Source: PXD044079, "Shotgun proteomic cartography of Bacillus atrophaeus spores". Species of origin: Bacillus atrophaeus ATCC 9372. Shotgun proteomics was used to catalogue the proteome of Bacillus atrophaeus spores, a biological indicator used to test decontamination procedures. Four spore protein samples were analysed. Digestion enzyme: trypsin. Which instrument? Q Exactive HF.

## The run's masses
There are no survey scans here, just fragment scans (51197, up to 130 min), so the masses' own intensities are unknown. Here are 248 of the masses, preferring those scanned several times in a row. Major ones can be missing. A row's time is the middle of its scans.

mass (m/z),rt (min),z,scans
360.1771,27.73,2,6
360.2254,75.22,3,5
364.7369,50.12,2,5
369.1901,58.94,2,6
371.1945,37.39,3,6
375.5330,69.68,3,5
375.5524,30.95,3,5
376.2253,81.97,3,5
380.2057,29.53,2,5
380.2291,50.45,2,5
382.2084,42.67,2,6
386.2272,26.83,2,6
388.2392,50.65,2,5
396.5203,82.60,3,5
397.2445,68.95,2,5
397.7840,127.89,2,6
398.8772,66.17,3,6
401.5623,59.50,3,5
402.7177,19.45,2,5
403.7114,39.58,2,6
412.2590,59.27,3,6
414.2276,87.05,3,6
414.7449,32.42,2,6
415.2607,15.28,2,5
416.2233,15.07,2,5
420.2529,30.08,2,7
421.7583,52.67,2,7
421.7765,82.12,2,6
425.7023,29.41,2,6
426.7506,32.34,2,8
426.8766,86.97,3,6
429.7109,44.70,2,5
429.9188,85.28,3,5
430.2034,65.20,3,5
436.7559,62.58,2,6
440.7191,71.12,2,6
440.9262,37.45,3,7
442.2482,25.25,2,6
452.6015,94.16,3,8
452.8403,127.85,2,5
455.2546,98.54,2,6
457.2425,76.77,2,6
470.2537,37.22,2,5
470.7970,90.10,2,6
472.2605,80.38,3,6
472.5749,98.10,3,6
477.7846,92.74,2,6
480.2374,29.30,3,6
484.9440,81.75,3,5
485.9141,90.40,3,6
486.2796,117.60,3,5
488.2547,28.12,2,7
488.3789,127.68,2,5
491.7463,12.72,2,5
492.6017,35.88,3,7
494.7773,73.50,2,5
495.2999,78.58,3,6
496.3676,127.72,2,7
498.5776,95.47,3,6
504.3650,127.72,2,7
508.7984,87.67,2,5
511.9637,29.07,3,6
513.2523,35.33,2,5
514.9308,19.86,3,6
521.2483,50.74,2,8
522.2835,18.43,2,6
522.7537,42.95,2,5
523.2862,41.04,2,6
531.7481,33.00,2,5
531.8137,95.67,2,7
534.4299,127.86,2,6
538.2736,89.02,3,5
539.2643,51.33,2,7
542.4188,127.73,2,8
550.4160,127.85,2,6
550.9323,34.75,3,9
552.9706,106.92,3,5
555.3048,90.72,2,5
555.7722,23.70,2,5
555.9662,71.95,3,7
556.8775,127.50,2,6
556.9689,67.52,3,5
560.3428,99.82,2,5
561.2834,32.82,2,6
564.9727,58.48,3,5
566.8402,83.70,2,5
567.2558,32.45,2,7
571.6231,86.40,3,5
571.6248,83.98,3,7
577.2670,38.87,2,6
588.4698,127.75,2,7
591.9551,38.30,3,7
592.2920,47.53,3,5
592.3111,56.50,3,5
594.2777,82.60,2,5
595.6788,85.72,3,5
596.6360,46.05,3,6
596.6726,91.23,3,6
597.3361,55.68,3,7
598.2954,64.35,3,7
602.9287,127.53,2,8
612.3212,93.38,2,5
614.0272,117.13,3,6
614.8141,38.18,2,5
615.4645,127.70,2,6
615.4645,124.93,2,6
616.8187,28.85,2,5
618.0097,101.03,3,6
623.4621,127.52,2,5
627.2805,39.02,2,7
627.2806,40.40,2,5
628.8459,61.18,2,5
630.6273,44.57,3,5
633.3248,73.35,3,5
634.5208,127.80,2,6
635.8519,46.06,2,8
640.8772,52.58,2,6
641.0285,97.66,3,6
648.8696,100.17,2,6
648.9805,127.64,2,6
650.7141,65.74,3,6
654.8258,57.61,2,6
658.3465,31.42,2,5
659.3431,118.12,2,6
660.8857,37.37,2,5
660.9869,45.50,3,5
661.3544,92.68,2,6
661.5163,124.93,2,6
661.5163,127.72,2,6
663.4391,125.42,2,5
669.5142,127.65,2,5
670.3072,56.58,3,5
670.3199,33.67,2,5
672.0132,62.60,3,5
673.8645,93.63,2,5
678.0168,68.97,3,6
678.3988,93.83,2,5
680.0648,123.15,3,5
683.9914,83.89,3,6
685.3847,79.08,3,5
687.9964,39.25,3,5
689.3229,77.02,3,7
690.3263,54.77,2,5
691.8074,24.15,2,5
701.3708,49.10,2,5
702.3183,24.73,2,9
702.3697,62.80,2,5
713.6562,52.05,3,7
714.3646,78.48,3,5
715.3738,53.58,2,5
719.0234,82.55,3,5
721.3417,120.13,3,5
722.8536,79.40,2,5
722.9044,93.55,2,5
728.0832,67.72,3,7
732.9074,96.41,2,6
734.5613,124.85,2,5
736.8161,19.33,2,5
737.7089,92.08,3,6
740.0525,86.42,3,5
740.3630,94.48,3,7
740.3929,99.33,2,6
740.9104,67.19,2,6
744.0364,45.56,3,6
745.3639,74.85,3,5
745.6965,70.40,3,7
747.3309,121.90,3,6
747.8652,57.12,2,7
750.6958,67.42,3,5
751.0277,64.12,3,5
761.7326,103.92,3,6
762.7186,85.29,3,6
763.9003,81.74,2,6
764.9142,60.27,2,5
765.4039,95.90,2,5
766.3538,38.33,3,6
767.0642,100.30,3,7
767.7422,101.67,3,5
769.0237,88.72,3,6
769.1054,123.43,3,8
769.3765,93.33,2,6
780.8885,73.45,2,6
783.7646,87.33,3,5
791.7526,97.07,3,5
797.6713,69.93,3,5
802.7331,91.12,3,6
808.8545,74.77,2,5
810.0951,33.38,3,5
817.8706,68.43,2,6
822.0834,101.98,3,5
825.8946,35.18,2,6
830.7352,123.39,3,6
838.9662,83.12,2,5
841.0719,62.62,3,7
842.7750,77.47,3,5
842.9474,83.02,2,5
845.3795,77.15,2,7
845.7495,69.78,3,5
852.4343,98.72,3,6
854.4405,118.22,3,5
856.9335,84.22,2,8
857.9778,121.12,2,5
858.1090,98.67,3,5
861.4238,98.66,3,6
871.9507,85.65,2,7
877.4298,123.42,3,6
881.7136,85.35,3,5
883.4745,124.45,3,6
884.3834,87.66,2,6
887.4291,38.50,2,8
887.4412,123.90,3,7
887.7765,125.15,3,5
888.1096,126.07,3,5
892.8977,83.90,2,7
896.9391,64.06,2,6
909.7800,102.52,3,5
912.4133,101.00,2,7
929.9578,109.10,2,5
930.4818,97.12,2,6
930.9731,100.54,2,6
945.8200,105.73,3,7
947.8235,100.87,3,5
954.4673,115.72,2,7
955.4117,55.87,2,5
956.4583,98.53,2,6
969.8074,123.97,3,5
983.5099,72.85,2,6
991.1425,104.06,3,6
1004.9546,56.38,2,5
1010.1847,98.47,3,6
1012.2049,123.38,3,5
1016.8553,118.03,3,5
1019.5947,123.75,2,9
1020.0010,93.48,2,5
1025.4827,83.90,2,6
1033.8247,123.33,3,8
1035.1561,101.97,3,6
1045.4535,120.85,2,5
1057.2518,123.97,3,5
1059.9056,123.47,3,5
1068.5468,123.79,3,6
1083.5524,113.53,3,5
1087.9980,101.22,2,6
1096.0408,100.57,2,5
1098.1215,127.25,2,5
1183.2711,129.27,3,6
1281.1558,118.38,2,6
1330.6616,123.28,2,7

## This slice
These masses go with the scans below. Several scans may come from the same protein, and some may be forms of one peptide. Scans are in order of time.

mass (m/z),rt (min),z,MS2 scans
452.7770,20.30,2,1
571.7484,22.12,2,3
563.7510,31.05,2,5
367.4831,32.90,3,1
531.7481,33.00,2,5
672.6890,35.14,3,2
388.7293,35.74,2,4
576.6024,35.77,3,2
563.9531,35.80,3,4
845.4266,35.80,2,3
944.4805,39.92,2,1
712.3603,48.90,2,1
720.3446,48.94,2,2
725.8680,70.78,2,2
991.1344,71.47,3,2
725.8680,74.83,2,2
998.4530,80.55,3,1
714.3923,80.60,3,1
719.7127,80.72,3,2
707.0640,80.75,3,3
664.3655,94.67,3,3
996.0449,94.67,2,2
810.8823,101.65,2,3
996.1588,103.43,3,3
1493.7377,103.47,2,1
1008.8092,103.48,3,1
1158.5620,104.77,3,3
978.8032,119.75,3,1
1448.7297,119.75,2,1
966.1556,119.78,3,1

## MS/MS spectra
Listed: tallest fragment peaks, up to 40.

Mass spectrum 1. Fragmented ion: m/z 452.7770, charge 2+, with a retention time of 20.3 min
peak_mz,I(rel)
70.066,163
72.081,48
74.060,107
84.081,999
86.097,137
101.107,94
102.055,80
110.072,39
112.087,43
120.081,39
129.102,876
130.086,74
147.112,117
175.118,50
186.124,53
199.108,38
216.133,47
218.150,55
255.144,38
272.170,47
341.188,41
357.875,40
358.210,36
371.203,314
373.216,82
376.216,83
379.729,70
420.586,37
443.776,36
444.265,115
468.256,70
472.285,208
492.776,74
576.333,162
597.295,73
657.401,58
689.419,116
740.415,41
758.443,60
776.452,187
Annotated peaks:
74.060	T immonium
84.081	K-NH3 immonium
86.097	L/I immonium
101.107	a1
129.102	y1-H2O
130.086	y1-NH3
147.112	y1
199.108	b2-NH3
216.133	b2
218.150	y2
358.210	y4-H2O
376.216	y4
379.729	b8^2
443.776	p-H2O^2
444.265	p-NH3^2
576.333	y6
689.419	y7
758.443	b8
776.452	y8
Best hit: KSISLGTAK
Probability: 99%
Likely interfering peptide: RVDPETGKVTPR, 3+, precursor 452.25. Ions: y1 175.118, y2 272.170, b3 371.203, y3 373.216, b4 468.256, y4 472.285, b5 597.295, y6 657.401

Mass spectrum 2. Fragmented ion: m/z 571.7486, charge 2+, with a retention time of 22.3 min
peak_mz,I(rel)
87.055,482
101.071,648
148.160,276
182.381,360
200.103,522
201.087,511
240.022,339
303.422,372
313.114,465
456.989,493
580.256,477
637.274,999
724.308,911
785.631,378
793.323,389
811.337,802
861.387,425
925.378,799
Annotated peaks:
87.055	N immonium
101.071	Q immonium
200.103	y2-H2O
201.087	y2-NH3
580.256	b4
637.274	b5
724.308	b6
793.323	b7-H2O
811.337	b7
861.387	b8-CH4SO
925.378	b8
Best hit: M[Oxidation]REFGSSNQA
Probability: 99%

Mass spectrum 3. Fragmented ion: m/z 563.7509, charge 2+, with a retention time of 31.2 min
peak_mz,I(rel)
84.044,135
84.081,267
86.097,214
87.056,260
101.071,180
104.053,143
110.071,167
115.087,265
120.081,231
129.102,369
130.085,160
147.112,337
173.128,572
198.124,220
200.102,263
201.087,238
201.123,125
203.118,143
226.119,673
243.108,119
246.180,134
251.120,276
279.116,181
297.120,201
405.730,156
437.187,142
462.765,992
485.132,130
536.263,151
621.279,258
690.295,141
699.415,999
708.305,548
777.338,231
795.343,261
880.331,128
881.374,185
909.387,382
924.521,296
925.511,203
Against scan 2, the neutral mass is about 16.00 Da lighter. Moved by the same mass: that scan's b5 to 621.279, b6 to 708.305, b7 to 795.343, b8 to 909.387.
Annotated peaks:
84.044	E-H2O immonium
87.056	N immonium
101.071	Q immonium
104.053	M immonium
120.081	F immonium
200.102	y2-H2O
201.087	y2-NH3
621.279	b5
690.295	b6-H2O
708.305	b6
777.338	b7-H2O
795.343	b7
909.387	b8
Best hit: MREFGSSNQA
Probability: 90%

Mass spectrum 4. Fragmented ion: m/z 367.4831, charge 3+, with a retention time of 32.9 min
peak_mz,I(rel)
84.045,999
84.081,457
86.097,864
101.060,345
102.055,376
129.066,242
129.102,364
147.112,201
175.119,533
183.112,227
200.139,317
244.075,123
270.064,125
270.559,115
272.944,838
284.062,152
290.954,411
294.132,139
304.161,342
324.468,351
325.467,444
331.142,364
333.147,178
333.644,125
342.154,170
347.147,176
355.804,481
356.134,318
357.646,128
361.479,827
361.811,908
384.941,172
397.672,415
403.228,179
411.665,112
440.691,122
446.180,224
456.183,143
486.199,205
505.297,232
Annotated peaks:
84.045	E-H2O immonium
86.097	L/I immonium
102.055	a1
175.119	y1
304.161	y2
324.468	y7^3
333.147	y5-H2O^2
333.644	y5-NH3^2
342.154	y5^2
361.479	p-H2O^3
361.811	p-NH3^3
397.672	y6-NH3^2
403.228	y3
486.199	y7^2
Best hit: EC[Carbamidomethyl]QELVER with a calcium ion in place of two protons (+37.947 Da); the site is not settled
Probability: 90%

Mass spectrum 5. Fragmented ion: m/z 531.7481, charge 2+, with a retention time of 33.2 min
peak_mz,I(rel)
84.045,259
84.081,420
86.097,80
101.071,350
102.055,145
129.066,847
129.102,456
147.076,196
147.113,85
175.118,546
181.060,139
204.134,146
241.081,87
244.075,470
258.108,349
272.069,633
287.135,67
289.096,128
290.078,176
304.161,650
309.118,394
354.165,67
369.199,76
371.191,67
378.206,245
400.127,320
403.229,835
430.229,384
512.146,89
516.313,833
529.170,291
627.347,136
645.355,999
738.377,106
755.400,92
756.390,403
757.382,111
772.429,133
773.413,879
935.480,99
Relative to scan 4, this peptide measures about 37.95 Da lighter. Recurring here: scan 4's y1, y2 and y3.
Annotated peaks:
84.045	E-H2O immonium
86.097	L/I immonium
101.071	Q immonium
102.055	a1
175.118	y1
258.108	int. QE
272.069	b2-H2O
287.135	y2-NH3
289.096	int. C[Carbamidomethyl]Q
290.078	b2
304.161	y2
371.191	int. QEL
378.206	y6-H2O^2
400.127	b3-H2O
403.229	y3
516.313	y4
529.170	b4-H2O
627.347	y5-H2O
645.355	y5
755.400	y6-H2O
756.390	y6-NH3
773.413	y6
Best hit: EC[Carbamidomethyl]QELVER
Probability: 99%

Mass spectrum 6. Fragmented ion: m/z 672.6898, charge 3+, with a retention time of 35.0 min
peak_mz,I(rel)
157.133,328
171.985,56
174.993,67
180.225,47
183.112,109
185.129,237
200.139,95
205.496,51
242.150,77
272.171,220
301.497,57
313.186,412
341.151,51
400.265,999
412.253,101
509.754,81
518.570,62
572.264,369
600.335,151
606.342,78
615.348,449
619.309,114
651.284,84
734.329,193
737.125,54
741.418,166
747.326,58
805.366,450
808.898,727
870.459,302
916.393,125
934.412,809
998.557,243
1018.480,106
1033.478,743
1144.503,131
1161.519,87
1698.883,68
Annotated peaks:
400.265	y3
509.754	y8^2
741.418	b7
808.898	b14^2
870.459	b8
998.557	b9
1018.480	y8
Best hit: AVRETLAEKPNEYDPRK
Probability: 90%
Likely interfering peptide: ALQVEADNEQTK, 2+, precursor 673.33. Ions: b2 185.129, b3 313.186, b4 412.253, y6 734.329, y7 805.366, y9 1033.478

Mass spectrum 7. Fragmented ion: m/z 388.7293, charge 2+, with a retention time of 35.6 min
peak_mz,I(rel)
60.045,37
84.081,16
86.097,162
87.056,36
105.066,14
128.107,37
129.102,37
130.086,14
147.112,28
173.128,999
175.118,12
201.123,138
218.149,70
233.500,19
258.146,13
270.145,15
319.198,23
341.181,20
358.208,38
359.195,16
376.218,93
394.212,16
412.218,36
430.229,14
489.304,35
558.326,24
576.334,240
Compared with scan 1, the neutral mass is about 128.10 Da lighter. The peaks in common include that scan's y1, y2, y4 and y6.
Annotated peaks:
60.045	a1
84.081	K-NH3 immonium
86.097	L/I immonium
129.102	y1-H2O
130.086	y1-NH3
147.112	y1
173.128	a2
201.123	b2
218.149	y2
258.146	int. SLG
270.145	b3-H2O
319.198	y3
358.208	y4-H2O
359.195	y4-NH3
376.218	y4
489.304	y5
558.326	y6-H2O
576.334	y6
Best hit: SISLGTAK
Probability: 99%

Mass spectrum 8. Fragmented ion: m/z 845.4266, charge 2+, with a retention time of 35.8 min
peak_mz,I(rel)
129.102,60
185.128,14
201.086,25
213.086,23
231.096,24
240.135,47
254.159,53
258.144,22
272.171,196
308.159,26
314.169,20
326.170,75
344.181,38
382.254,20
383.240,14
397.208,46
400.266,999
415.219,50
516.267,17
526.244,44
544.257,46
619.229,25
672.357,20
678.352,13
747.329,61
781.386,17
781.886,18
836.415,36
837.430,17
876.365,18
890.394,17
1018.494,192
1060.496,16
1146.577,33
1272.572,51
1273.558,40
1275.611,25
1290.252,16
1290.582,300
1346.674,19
Against scan 6, this peptide measures about 326.21 Da lighter. The peaks in common include scan 6's y3 and y8. Shifted by that mass: that scan's b7 to 415.219 (b4 here), b8 to 544.257 (b5 here), b9 to 672.357 (b6 here).
Annotated peaks:
129.102	y1-H2O
185.128	int. LA
201.086	int. AE
213.086	b2-H2O
231.096	b2
240.135	int. EK-H2O
254.159	int. PR
258.144	int. EK
314.169	int. LAE
326.170	b3-H2O
344.181	b3
382.254	y3-H2O
383.240	y3-NH3
397.208	b4-H2O
400.266	y3
415.219	b4
516.267	a5
526.244	b5-H2O
544.257	b5
619.229	int. PNEYD
672.357	b6
678.352	y5
836.415	p-H2O^2
1018.494	y8
1146.577	y9
1272.572	b11-H2O
1273.558	b11-NH3
1275.611	y10
1290.582	b11
1346.674	y11
Best hit: ETLAEKPNEYDPRK
Probability: 99%

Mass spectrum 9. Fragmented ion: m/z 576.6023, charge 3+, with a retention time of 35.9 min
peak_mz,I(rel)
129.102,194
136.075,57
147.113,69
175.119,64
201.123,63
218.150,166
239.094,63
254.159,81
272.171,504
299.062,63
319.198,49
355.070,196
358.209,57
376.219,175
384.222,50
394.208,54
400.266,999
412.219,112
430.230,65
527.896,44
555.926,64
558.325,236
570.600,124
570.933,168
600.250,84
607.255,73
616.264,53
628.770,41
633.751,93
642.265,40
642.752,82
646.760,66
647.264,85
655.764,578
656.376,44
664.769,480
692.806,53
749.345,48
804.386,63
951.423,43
Annotated peaks: none
Best hit: unknown

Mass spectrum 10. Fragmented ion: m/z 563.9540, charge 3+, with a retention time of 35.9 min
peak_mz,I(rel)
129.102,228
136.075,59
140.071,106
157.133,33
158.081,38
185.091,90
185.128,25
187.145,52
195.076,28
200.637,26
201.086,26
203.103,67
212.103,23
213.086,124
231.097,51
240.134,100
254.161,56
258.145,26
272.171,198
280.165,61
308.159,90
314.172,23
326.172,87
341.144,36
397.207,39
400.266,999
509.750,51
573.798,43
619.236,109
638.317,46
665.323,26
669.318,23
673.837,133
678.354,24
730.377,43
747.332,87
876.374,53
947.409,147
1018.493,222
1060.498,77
Same neutral mass as scan 8, at another charge and at about the same time. Shared peaks include that scan's b2, y3, y5 and y8.
Annotated peaks:
129.102	y1-H2O
136.075	Y immonium
157.133	int. LA-CO
185.128	int. LA
200.637	y3^2
201.086	int. AE
203.103	a2
212.103	int. PN
213.086	b2-H2O
231.097	b2
240.134	int. EK-H2O
254.161	int. PR
258.145	int. EK
314.172	int. LAE
326.172	b3-H2O
341.144	int. PNE
397.207	b4-H2O
400.266	y3
509.750	y8^2
573.798	y9^2
619.236	int. PNEYD
638.317	y10^2
665.323	y11-NH3^2
673.837	y11^2
678.354	y5
730.377	y12^2
1018.493	y8
Best hit: ETLAEKPNEYDPRK
Probability: 99%

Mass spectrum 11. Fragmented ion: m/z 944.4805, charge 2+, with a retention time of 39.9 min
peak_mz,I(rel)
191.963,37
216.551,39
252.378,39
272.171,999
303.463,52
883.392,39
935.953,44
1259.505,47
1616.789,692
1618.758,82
Annotated peaks:
272.171	y2
935.953	p-NH3^2
1616.789	b14
Best hit: AVRETLAEKPNEYDPR
Probability: 60%

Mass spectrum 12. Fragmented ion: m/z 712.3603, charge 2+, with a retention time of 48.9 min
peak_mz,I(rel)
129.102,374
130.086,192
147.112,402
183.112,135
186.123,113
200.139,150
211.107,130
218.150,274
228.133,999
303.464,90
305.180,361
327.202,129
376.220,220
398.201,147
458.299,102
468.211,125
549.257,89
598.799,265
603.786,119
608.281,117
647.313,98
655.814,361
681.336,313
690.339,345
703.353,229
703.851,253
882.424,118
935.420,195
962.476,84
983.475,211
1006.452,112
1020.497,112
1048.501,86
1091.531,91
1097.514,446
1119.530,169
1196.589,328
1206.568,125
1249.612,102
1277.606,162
Annotated peaks:
129.102	y1-H2O
130.086	y1-NH3
147.112	y1
200.139	a2
211.107	b2-NH3
218.150	y2
228.133	b2
305.180	y3
327.202	b3
376.220	y4
549.257	y10^2
598.799	y11^2
647.313	y12-NH3^2
655.814	y12^2
703.353	p-H2O^2
703.851	p-NH3^2
882.424	y8
935.420	b8
983.475	y9
1048.501	b9
1097.514	y10
1119.530	b10
1196.589	y11
1206.568	b11
1249.612	a12
1277.606	b12
Best hit: INVNTENQIASAK with a sodium ion in place of a proton (+21.982 Da); the site is not settled
Probability: 90%

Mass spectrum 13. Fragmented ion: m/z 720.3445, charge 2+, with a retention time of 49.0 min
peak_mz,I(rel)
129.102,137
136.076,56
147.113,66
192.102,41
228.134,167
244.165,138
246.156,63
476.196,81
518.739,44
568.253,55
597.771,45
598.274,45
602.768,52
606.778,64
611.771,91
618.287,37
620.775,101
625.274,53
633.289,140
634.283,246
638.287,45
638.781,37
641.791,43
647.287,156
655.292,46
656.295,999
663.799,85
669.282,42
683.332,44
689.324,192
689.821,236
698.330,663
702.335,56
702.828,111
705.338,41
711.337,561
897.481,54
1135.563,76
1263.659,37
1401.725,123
Annotated peaks:
129.102	y1-H2O
147.113	y1
228.134	b2
597.771	y11-H2O^2
598.274	y11-NH3^2
606.778	y11^2
655.292	y12-NH3^2
663.799	y12^2
711.337	p-H2O^2
Best hit: INVNTENQIASAK with a calcium ion in place of two protons (+37.947 Da); the site is not settled
Probability: 40%

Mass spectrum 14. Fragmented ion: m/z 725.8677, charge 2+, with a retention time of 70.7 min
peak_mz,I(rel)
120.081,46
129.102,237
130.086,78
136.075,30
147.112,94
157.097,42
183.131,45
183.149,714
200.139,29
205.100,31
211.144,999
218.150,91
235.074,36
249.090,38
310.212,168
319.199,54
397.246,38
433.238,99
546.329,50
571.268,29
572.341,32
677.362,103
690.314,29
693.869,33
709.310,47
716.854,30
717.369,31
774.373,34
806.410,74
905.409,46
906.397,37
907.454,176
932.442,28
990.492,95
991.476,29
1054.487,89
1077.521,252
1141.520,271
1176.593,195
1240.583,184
Annotated peaks:
129.102	y1-H2O
130.086	y1-NH3
147.112	y1
183.149	a2
200.139	y2-H2O
211.144	b2
218.150	y2
235.074	int. SM[Oxidation]
249.090	int. M[Oxidation]T
310.212	b3
319.199	y3
397.246	b4
433.238	y4
546.329	y5
571.268	y10^2
677.362	y6
693.869	p-CH4SO^2
716.854	p-H2O^2
774.373	b7
806.410	y7
905.409	b8
907.454	y8
990.492	y9-CH4SO
1054.487	y9
1077.521	y10-CH4SO
1141.520	y10
1176.593	y11-CH4SO
1240.583	y11
Best hit: PLVSM[Oxidation]TEMLNTAK
Probability: 99%

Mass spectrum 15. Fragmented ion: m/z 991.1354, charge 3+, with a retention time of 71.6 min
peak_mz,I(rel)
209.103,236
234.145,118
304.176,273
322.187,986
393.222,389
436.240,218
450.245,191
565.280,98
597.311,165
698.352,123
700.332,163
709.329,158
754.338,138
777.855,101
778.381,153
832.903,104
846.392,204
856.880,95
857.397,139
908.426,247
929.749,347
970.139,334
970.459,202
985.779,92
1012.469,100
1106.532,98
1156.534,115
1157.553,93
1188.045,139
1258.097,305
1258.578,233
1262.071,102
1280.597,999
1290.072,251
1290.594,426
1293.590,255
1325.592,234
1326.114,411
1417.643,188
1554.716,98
Annotated peaks:
209.103	int. HA
234.145	y2
304.176	b3-H2O
322.187	b3
393.222	b4
436.240	y4
450.245	b5
565.280	y5
597.311	b6
698.352	b7
700.332	b14-H2O^2
709.329	b14^2
777.855	y13^2
778.381	y7
846.392	b16^2
856.880	y15^2
929.749	y25^3
1188.045	y21^2
1280.597	y11
1290.072	y23^2
1293.590	y24-CH4SO^2
1325.592	y24^2
1417.643	y12
1554.716	b15
Best hit: AIHAGFTSVM[Oxidation]IDASHHPFEENVETTSK
Probability: 99%

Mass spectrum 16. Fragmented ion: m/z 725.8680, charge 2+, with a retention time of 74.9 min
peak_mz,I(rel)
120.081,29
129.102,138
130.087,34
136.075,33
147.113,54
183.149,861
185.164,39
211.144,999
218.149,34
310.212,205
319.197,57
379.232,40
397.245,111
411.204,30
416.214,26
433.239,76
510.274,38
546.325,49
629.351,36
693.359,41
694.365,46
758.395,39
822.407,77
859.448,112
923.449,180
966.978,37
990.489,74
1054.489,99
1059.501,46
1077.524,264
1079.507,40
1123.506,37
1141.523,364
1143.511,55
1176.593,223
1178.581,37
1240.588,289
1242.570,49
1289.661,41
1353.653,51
The same precursor as scan 14, but 4 min later. A modification may sit on another residue here, which would move the fragments between the two sites. Shared peaks include scan 14's y1, y2, y3, y4, y5, y9, y10 and y11.
Annotated peaks:
129.102	y1-H2O
130.087	y1-NH3
147.113	y1
183.149	a2
211.144	b2
218.149	y2
310.212	b3
319.197	y3
379.232	b4-H2O
397.245	b4
416.214	y4-NH3
433.239	y4
510.274	b5-H2O
546.325	y5
693.359	y6
822.407	y7
859.448	y8-CH4SO
923.449	y8
990.489	y9-CH4SO
1054.489	y9
1077.524	y10-CH4SO
1123.506	y10-H2O
1141.523	y10
1176.593	y11-CH4SO
1240.588	y11
Best hit: PLVSMTEM[Oxidation]LNTAK
Probability: 99%

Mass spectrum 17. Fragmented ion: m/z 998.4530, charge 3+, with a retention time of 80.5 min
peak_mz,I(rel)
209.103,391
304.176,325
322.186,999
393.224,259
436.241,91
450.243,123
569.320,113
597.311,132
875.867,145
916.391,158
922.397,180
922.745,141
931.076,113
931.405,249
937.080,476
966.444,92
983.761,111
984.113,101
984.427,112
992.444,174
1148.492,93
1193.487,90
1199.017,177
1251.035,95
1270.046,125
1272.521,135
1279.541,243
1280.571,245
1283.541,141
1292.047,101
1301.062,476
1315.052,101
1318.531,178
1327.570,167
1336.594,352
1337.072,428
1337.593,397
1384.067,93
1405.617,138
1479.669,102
Annotated peaks:
209.103	int. HA
304.176	b3-H2O
322.186	b3
393.224	b4
436.241	y4
450.243	b5
569.320	a6
597.311	b6
875.867	y15^2
937.080	y25^3
992.444	p-H2O^3
1148.492	y20^2
1199.017	y21^2
1279.541	b23^2
1292.047	y23-H2O^2
1301.062	y23^2
1318.531	y11
1327.570	y24-H2O^2
1336.594	y24^2
Best hit: AIHAGFTSVMIDASHHPFEENVETTSK with a calcium ion in place of two protons (+37.947 Da); the site is not settled
Probability: 40%

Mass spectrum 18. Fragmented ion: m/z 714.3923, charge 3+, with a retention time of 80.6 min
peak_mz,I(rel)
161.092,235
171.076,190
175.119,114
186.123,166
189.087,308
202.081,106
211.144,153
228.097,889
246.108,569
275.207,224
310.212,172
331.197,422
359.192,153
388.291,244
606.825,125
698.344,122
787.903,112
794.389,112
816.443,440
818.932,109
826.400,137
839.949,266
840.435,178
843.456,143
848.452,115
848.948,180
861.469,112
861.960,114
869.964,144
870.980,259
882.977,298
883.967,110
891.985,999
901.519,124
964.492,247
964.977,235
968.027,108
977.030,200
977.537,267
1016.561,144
Annotated peaks: none
Best hit: unassigned

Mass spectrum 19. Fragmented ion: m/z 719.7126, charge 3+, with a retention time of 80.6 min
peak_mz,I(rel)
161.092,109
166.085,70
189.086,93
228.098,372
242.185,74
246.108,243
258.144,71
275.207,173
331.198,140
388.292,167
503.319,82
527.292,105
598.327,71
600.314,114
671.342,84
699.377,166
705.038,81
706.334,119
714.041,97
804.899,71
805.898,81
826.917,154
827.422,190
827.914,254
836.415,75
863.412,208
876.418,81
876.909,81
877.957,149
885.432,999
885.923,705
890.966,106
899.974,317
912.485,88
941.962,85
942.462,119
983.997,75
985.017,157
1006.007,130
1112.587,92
Annotated peaks: none
Best hit: unassigned

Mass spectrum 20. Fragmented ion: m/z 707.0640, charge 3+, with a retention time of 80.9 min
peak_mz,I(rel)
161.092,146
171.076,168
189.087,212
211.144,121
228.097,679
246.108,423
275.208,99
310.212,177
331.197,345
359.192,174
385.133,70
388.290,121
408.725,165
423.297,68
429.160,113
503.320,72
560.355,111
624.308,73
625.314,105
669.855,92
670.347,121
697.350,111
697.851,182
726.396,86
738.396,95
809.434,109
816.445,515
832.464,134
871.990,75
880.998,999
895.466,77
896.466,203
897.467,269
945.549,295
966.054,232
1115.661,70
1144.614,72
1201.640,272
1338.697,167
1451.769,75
Annotated peaks:
161.092	a2
171.076	b2-H2O
189.087	b2
211.144	int. LP
228.097	b3-H2O
246.108	b3
275.208	y2
310.212	int. PLV
331.197	a4
359.192	b4
388.290	y3
408.725	y7^2
423.297	int. LPLV
429.160	int. PTDD
503.320	y4
560.355	int. PLVLH
669.855	y13^2
726.396	y14^2
816.445	y7
832.464	y16^2
871.990	y17-H2O^2
880.998	y17^2
966.054	y19^2
1144.614	y11
1201.640	y12
1338.697	y13
1451.769	y14
Best hit: STGLPLVLHGGTGIPTDDIKK
Probability: 99%

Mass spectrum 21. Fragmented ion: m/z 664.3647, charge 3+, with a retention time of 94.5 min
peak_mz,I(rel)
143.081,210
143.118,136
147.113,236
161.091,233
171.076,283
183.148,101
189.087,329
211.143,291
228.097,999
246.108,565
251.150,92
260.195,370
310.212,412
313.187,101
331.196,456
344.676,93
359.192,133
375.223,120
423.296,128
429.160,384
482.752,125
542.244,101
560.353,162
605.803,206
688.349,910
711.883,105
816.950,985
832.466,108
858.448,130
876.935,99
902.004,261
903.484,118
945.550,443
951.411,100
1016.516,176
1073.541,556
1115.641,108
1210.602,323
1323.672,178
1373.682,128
Against scan 20, this peptide measures about 128.10 Da lighter. Recurring here: scan 20's b2, b3 and b4. Moved by the same mass, divided by the ion's charge: that scan's y2 to 147.113 (y1 here), y3 to 260.195 (y2 here), y4 to 375.223 (y3 here), y7 to 688.349 (y6 here), y7^2 to 344.676 (y6^2 here).
Annotated peaks:
147.113	y1
161.091	a2
171.076	b2-H2O
183.148	int. LP-CO
189.087	b2
211.143	int. LP
228.097	b3-H2O
246.108	b3
251.150	int. LH
260.195	y2
310.212	int. PLV
331.196	a4
344.676	y6^2
359.192	b4
375.223	y3
423.296	int. LPLV
429.160	int. PTDD
542.244	int. PTDDI
560.353	int. PLVLH
605.803	y12^2
688.349	y6
711.883	y14^2
816.950	y16^2
858.448	y8
902.004	y18^2
1016.516	y10
1073.541	y11
1210.602	y12
1323.672	y13
Best hit: STGLPLVLHGGTGIPTDDIK
Probability: 99%

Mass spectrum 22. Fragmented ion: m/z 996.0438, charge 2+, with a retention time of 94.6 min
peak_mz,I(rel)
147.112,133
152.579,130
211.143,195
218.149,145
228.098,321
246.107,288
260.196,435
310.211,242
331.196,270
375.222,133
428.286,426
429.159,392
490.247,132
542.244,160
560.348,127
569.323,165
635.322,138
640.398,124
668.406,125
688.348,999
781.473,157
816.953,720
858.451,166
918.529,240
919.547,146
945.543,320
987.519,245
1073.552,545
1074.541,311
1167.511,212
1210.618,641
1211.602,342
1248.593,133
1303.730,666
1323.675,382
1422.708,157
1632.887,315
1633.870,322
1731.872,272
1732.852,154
Same neutral mass as scan 21, at another charge and at about the same time. Shared peaks include that scan's y2, y3, y6, y8, y11, y12, y13 and y16^2.
Annotated peaks:
147.112	y1
211.143	int. LP
228.098	b3-H2O
246.107	b3
260.196	y2
310.211	int. PLV
375.222	y3
429.159	int. PTDD
490.247	y4
542.244	int. PTDDI
560.348	int. PLVLH
569.323	b6
640.398	a7
668.406	b7
688.348	y6
781.473	b8
816.953	y16^2
858.451	y8
918.529	b9
987.519	p-NH3^2
1073.552	y11
1210.618	y12
1303.730	b14
1323.675	y13
1632.887	y16
1731.872	b18
Best hit: STGLPLVLHGGTGIPTDDIK
Probability: 99%

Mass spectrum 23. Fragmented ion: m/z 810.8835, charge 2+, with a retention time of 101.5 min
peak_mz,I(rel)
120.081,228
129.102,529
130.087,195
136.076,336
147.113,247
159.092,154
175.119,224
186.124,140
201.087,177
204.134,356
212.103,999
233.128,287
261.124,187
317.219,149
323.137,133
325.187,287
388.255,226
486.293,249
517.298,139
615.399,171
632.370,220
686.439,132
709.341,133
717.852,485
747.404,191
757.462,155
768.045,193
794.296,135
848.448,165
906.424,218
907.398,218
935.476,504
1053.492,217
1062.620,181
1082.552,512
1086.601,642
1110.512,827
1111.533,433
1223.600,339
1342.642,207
Annotated peaks:
120.081	F immonium
129.102	y1-H2O
130.087	y1-NH3
147.113	y1
186.124	y2-H2O
204.134	y2
317.219	y3
325.187	int. PNL
388.255	y4
517.298	y5
709.341	y13-NH3^2
717.852	y13^2
906.424	y8
1053.492	y9
1110.512	y10
1223.600	y11
Best hit: GEPNLGFEEMEAIGK
Probability: 99%

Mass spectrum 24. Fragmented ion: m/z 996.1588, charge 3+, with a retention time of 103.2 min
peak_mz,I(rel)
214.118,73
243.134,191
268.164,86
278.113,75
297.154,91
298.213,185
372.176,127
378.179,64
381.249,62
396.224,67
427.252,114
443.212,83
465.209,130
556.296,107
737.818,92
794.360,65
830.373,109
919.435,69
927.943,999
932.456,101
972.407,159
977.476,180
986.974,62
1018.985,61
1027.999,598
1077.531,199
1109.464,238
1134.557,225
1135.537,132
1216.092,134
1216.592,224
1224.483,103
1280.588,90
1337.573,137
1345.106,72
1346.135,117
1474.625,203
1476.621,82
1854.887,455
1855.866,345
Annotated peaks:
214.118	int. NV
243.134	int. IE
268.164	int. PVA
278.113	int. YN
298.213	b3
372.176	int. IEE
378.179	y3
381.249	int. PVAI
427.252	b4
465.209	y4
556.296	b5
737.818	y13^2
794.360	y14^2
919.435	y17-NH3^2
927.943	y17^2
932.456	b8
972.407	y9
977.476	y18^2
1018.985	y19-H2O^2
1027.999	y19^2
1077.531	y20^2
1109.464	y10
1134.557	y21^2
1216.092	y22^2
1216.592	y22^2 13C
1224.483	y11
1280.588	y23^2
1337.573	y12
1345.106	y24^2
1474.625	y13
1854.887	y17
Best hit: ALIEEYNVTVPVAIHLDHGSSFESC[Carbamidomethyl]AK
Probability: 99%

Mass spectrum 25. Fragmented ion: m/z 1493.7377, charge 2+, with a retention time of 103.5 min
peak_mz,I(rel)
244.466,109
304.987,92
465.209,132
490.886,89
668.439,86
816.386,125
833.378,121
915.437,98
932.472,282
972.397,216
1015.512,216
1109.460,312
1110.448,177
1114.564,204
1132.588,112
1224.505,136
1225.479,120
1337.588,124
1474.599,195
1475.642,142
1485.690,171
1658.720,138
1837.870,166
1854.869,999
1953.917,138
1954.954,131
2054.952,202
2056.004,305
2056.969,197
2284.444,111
The same neutral mass as scan 24, in a different charge state and at about the same time. Shared peaks include scan 24's b8, y4, y9, y10, y11, y12 and y17.
Annotated peaks:
465.209	y4
816.386	b7-NH3
915.437	b8-NH3
932.472	b8
972.397	y9
1015.512	b9-H2O
1109.460	y10
1114.564	b10-H2O
1132.588	b10
1224.505	y11
1337.588	y12
1658.720	y15
1837.870	y17-NH3
1854.869	y17
1953.917	y18
2054.952	y19
Best hit: ALIEEYNVTVPVAIHLDHGSSFESC[Carbamidomethyl]AK
Probability: 90%

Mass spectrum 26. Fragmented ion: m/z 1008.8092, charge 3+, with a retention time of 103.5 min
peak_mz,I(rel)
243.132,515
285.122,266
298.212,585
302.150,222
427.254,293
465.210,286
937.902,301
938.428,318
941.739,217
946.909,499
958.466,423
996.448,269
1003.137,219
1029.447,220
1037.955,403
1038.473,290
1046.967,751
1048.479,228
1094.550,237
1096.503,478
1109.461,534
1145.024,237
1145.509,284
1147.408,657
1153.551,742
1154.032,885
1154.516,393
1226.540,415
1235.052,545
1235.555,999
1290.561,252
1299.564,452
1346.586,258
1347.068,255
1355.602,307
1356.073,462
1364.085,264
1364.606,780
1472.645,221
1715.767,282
Annotated peaks:
243.132	int. IE
298.212	b3
427.254	b4
465.210	y4
937.902	y17-H2O^2
946.909	y17^2
958.466	b17^2
996.448	y18^2
1003.137	p-NH3^3
1037.955	y19-H2O^2
1038.473	y19-NH3^2
1046.967	y19^2
1096.503	y20^2
1109.461	y10
1145.024	y21-NH3^2
1226.540	y22-NH3^2
1235.052	y22^2
1235.555	y22^2 13C
1290.561	y23-H2O^2
1299.564	y23^2
1355.602	y24-NH3^2
1364.085	y24^2
Best hit: ALIEEYNVTVPVAIHLDHGSSFESC[Carbamidomethyl]AK, carrying a calcium ion in place of two protons (+37.947 Da) at an undetermined site
Probability: 40%

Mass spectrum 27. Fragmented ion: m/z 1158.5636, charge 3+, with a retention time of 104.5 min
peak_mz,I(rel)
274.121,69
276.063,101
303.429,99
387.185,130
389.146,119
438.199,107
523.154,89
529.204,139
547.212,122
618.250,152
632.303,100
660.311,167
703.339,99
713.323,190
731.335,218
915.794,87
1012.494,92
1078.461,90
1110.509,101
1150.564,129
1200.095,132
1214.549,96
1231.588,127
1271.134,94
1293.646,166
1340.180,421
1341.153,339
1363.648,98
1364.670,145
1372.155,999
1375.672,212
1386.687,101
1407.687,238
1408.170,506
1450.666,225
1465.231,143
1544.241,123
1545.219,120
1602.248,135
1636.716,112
Annotated peaks:
274.121	int. C[Carbamidomethyl]L
276.063	int. DC[Carbamidomethyl]
387.185	b4
389.146	int. IDC[Carbamidomethyl]
529.204	b5-H2O
547.212	b5
632.303	a6
660.311	b6
703.339	a7
713.323	b7-H2O
731.335	b7
1012.494	b10
1150.564	y21-H2O^2
1231.588	y23^2
1341.153	b26^2
1363.648	y26-NH3^2
1372.155	y26^2
1386.687	y13-CH4SO
1407.687	y27^2
1450.666	y13
1544.241	y29^2
1636.716	y15
Best hit: TGIDC[Carbamidomethyl]LAPALGSVHGPYKGEPNLGFEEM[Oxidation]EAIGK
Probability: 60%

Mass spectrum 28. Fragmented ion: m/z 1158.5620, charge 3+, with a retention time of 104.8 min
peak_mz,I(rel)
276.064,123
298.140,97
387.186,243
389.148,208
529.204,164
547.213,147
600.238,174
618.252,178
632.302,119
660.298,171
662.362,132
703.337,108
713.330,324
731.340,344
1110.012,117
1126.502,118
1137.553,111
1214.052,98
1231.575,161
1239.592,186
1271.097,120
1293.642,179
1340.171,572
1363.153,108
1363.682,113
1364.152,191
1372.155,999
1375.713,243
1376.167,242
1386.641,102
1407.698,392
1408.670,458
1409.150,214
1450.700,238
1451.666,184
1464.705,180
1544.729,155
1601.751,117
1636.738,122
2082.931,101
Annotated peaks:
276.064	int. DC[Carbamidomethyl]
387.186	b4
389.148	int. IDC[Carbamidomethyl]
529.204	b5-H2O
547.213	b5
632.302	a6
660.298	b6
703.337	a7
713.330	b7-H2O
731.340	b7
1110.012	y20^2
1126.502	y10
1231.575	y23^2
1239.592	y11
1340.171	y26-CH4SO^2
1363.153	y26-H2O^2
1372.155	y26^2
1407.698	y27^2
1450.700	y13
1601.751	y30^2
1636.738	y15
Best hit: TGIDC[Carbamidomethyl]LAPALGSVHGPYKGEPNLGFEEM[Oxidation]EAIGK
Probability: 90%

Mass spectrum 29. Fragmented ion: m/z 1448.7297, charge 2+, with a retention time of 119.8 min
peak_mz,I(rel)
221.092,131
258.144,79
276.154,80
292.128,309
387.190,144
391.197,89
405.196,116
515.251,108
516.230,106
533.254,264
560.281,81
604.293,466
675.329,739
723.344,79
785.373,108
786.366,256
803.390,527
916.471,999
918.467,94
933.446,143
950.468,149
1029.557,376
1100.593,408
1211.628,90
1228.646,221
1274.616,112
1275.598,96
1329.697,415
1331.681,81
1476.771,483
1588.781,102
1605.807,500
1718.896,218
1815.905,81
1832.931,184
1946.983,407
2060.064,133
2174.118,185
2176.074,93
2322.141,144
Annotated peaks:
221.092	b2
258.144	y2-H2O
276.154	y2
292.128	b3
387.190	y3-H2O
391.197	b4
405.196	y3
515.251	y4-H2O
516.230	y4-NH3
533.254	y4
604.293	y5
675.329	y6
723.344	b7
785.373	y7-H2O
786.366	y7-NH3
803.390	y7
916.471	y8
933.446	b9-NH3
950.468	b9
1029.557	y9
1100.593	y10
1211.628	y11-NH3
1228.646	y11
1274.616	b12-NH3
1329.697	y12
1476.771	y13
1588.781	y14-NH3
1605.807	y14
1718.896	y15
1815.905	y16-NH3
1832.931	y16
1946.983	y17
2060.064	y18
2174.118	y19
Best hit: GYAVGQFNLNNLEFTQAILQAAQEEK
Probability: 99%

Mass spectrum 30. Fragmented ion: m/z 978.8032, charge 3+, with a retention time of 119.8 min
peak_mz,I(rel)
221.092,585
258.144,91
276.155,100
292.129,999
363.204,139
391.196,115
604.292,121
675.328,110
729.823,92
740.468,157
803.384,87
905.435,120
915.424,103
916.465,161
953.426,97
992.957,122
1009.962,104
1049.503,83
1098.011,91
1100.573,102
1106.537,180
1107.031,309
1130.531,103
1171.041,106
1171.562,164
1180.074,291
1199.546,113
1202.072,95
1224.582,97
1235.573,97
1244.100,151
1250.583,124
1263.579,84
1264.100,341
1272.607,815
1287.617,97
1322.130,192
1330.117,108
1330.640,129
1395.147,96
Relative to scan 29, this peptide measures about 37.94 Da heavier. Shared peaks include scan 29's b3, b4, y2, y5, y6, y7, y8 and y10.
Annotated peaks:
221.092	b2
258.144	y2-H2O
276.155	y2
292.129	b3
363.204	a4
391.196	b4
604.292	y5
675.328	y6
803.384	y7
905.435	y24^3
916.465	y8
992.957	y17^2
1049.503	y18^2
1098.011	y19-NH3^2
1100.573	y10
1106.537	y19^2
1107.031	y19^2 13C
1171.041	y20-H2O^2
1171.562	y20-NH3^2
1180.074	y20^2
1235.573	y21-NH3^2
1244.100	y21^2
1263.579	y22-H2O^2
1264.100	y22-NH3^2
1272.607	y22^2
1322.130	y23^2
Best hit: GYAVGQFNLNNLEFTQAILQAAQEEK + a calcium ion in place of two protons (+37.947 Da) (site open)
Probability: 90%

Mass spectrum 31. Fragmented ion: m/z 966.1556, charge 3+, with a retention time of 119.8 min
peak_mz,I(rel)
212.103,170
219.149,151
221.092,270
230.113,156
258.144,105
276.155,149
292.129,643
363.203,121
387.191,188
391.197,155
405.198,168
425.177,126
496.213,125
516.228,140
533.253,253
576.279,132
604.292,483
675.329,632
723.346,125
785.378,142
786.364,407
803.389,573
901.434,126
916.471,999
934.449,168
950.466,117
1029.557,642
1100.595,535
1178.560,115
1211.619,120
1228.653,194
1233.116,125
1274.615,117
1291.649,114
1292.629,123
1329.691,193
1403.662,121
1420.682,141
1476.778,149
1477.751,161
Same neutral mass as scan 29, at another charge and at about the same time. The peaks in common include scan 29's y6, y7, y8, y9, y10, y11, y12 and y13.
Annotated peaks:
212.103	int. TQ-H2O
221.092	b2
230.113	int. TQ
258.144	y2-H2O
276.155	y2
292.129	b3
363.203	a4
387.191	y3-H2O
391.197	b4
405.198	y3
516.228	y4-NH3
533.253	y4
576.279	b6
604.292	y5
675.329	y6
723.346	b7
785.378	y7-H2O
786.364	y7-NH3
803.389	y7
916.471	y8
950.466	b9
1029.557	y9
1100.595	y10
1178.560	b11
1211.619	y11-NH3
1228.653	y11
1274.615	b12-NH3
1291.649	b12
1329.691	y12
1403.662	b13-NH3
1420.682	b13
1476.778	y13
Best hit: GYAVGQFNLNNLEFTQAILQAAQEEK
Probability: 99%

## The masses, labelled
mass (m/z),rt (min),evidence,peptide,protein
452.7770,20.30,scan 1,KSISLGTAK,Fructose-bisphosphate aldolase (A0ABN3ZGP5)
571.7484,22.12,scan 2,M[Oxidation]REFGSSNQA,Fructose-bisphosphate aldolase (A0ABN3ZGP5)
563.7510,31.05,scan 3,MREFGSSNQA,Fructose-bisphosphate aldolase (A0ABN3ZGP5)
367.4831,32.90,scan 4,EC[Carbamidomethyl]QELVER with a calcium ion in place of two protons (+37.947 Da) (unlocalised),Fructose-bisphosphate aldolase (A0ABN3ZGP5)
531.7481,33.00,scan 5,EC[Carbamidomethyl]QELVER,Fructose-bisphosphate aldolase (A0ABN3ZGP5)
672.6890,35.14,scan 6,AVRETLAEKPNEYDPRK,Fructose-bisphosphate aldolase (A0ABN3ZGP5)
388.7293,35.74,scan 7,SISLGTAK,Fructose-bisphosphate aldolase (A0ABN3ZGP5)
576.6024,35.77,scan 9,unassigned,-
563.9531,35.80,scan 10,ETLAEKPNEYDPRK,Fructose-bisphosphate aldolase (A0ABN3ZGP5)
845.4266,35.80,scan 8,ETLAEKPNEYDPRK,Fructose-bisphosphate aldolase (A0ABN3ZGP5)
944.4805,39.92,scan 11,AVRETLAEKPNEYDPR (uncertain),"Fructose-bisphosphate aldolase (A0ABN3ZGP5), if the peptide is right"
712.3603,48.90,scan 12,INVNTENQIASAK with a sodium ion in place of a proton (+21.982 Da) (unlocalised),Fructose-bisphosphate aldolase (A0ABN3ZGP5)
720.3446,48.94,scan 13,"INVNTENQIASAK and a calcium ion in place of two protons (+37.947 Da), position not fixed by the fragments (only a guess)","Fructose-bisphosphate aldolase (A0ABN3ZGP5), if the peptide is right"
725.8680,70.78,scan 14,PLVSM[Oxidation]TEMLNTAK,Fructose-bisphosphate aldolase (A0ABN3ZGP5)
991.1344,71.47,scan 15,AIHAGFTSVM[Oxidation]IDASHHPFEENVETTSK,Fructose-bisphosphate aldolase (A0ABN3ZGP5)
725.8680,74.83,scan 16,PLVSMTEM[Oxidation]LNTAK,Fructose-bisphosphate aldolase (A0ABN3ZGP5)
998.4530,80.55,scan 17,"AIHAGFTSVMIDASHHPFEENVETTSK plus a calcium ion in place of two protons (+37.947 Da), site not determined (only a guess)","Fructose-bisphosphate aldolase (A0ABN3ZGP5), if the peptide is right"
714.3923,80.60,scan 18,unassigned,-
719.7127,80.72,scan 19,unassigned,-
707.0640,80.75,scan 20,STGLPLVLHGGTGIPTDDIKK,Fructose-bisphosphate aldolase (A0ABN3ZGP5)
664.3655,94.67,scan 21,STGLPLVLHGGTGIPTDDIK,Fructose-bisphosphate aldolase (A0ABN3ZGP5)
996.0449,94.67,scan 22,STGLPLVLHGGTGIPTDDIK,Fructose-bisphosphate aldolase (A0ABN3ZGP5)
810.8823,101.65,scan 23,GEPNLGFEEMEAIGK,Fructose-bisphosphate aldolase (A0ABN3ZGP5)
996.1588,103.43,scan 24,ALIEEYNVTVPVAIHLDHGSSFESC[Carbamidomethyl]AK,Fructose-bisphosphate aldolase (A0ABN3ZGP5)
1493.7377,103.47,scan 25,ALIEEYNVTVPVAIHLDHGSSFESC[Carbamidomethyl]AK,Fructose-bisphosphate aldolase (A0ABN3ZGP5)
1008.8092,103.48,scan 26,"ALIEEYNVTVPVAIHLDHGSSFESC[Carbamidomethyl]AK plus a calcium ion in place of two protons (+37.947 Da), site not determined (only a guess)","Fructose-bisphosphate aldolase (A0ABN3ZGP5), if the peptide is right"
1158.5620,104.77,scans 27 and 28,TGIDC[Carbamidomethyl]LAPALGSVHGPYKGEPNLGFEEM[Oxidation]EAIGK,Fructose-bisphosphate aldolase (A0ABN3ZGP5)
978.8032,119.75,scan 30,"GYAVGQFNLNNLEFTQAILQAAQEEK and a calcium ion in place of two protons (+37.947 Da), position not fixed by the fragments",Fructose-bisphosphate aldolase (A0ABN3ZGP5)
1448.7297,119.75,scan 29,GYAVGQFNLNNLEFTQAILQAAQEEK,Fructose-bisphosphate aldolase (A0ABN3ZGP5)
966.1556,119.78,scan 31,GYAVGQFNLNNLEFTQAILQAAQEEK,Fructose-bisphosphate aldolase (A0ABN3ZGP5)

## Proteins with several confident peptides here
- Scans 1, 2, 3, 4, 5, 6, 7, 8, 10, 12, 14, 15, 16, 20, 21, 22, 23, 24, 25, 28, 29, 30 and 31: 15 peptides of Fructose-bisphosphate aldolase (BATR1942_16520, A0ABN3ZGP5). These scans cover residues 2-14, 17-42, 69-122, 160-259 and 276-285 of its 285 residues. Scans 11, 13, 17, 26 and 27 may belong here too.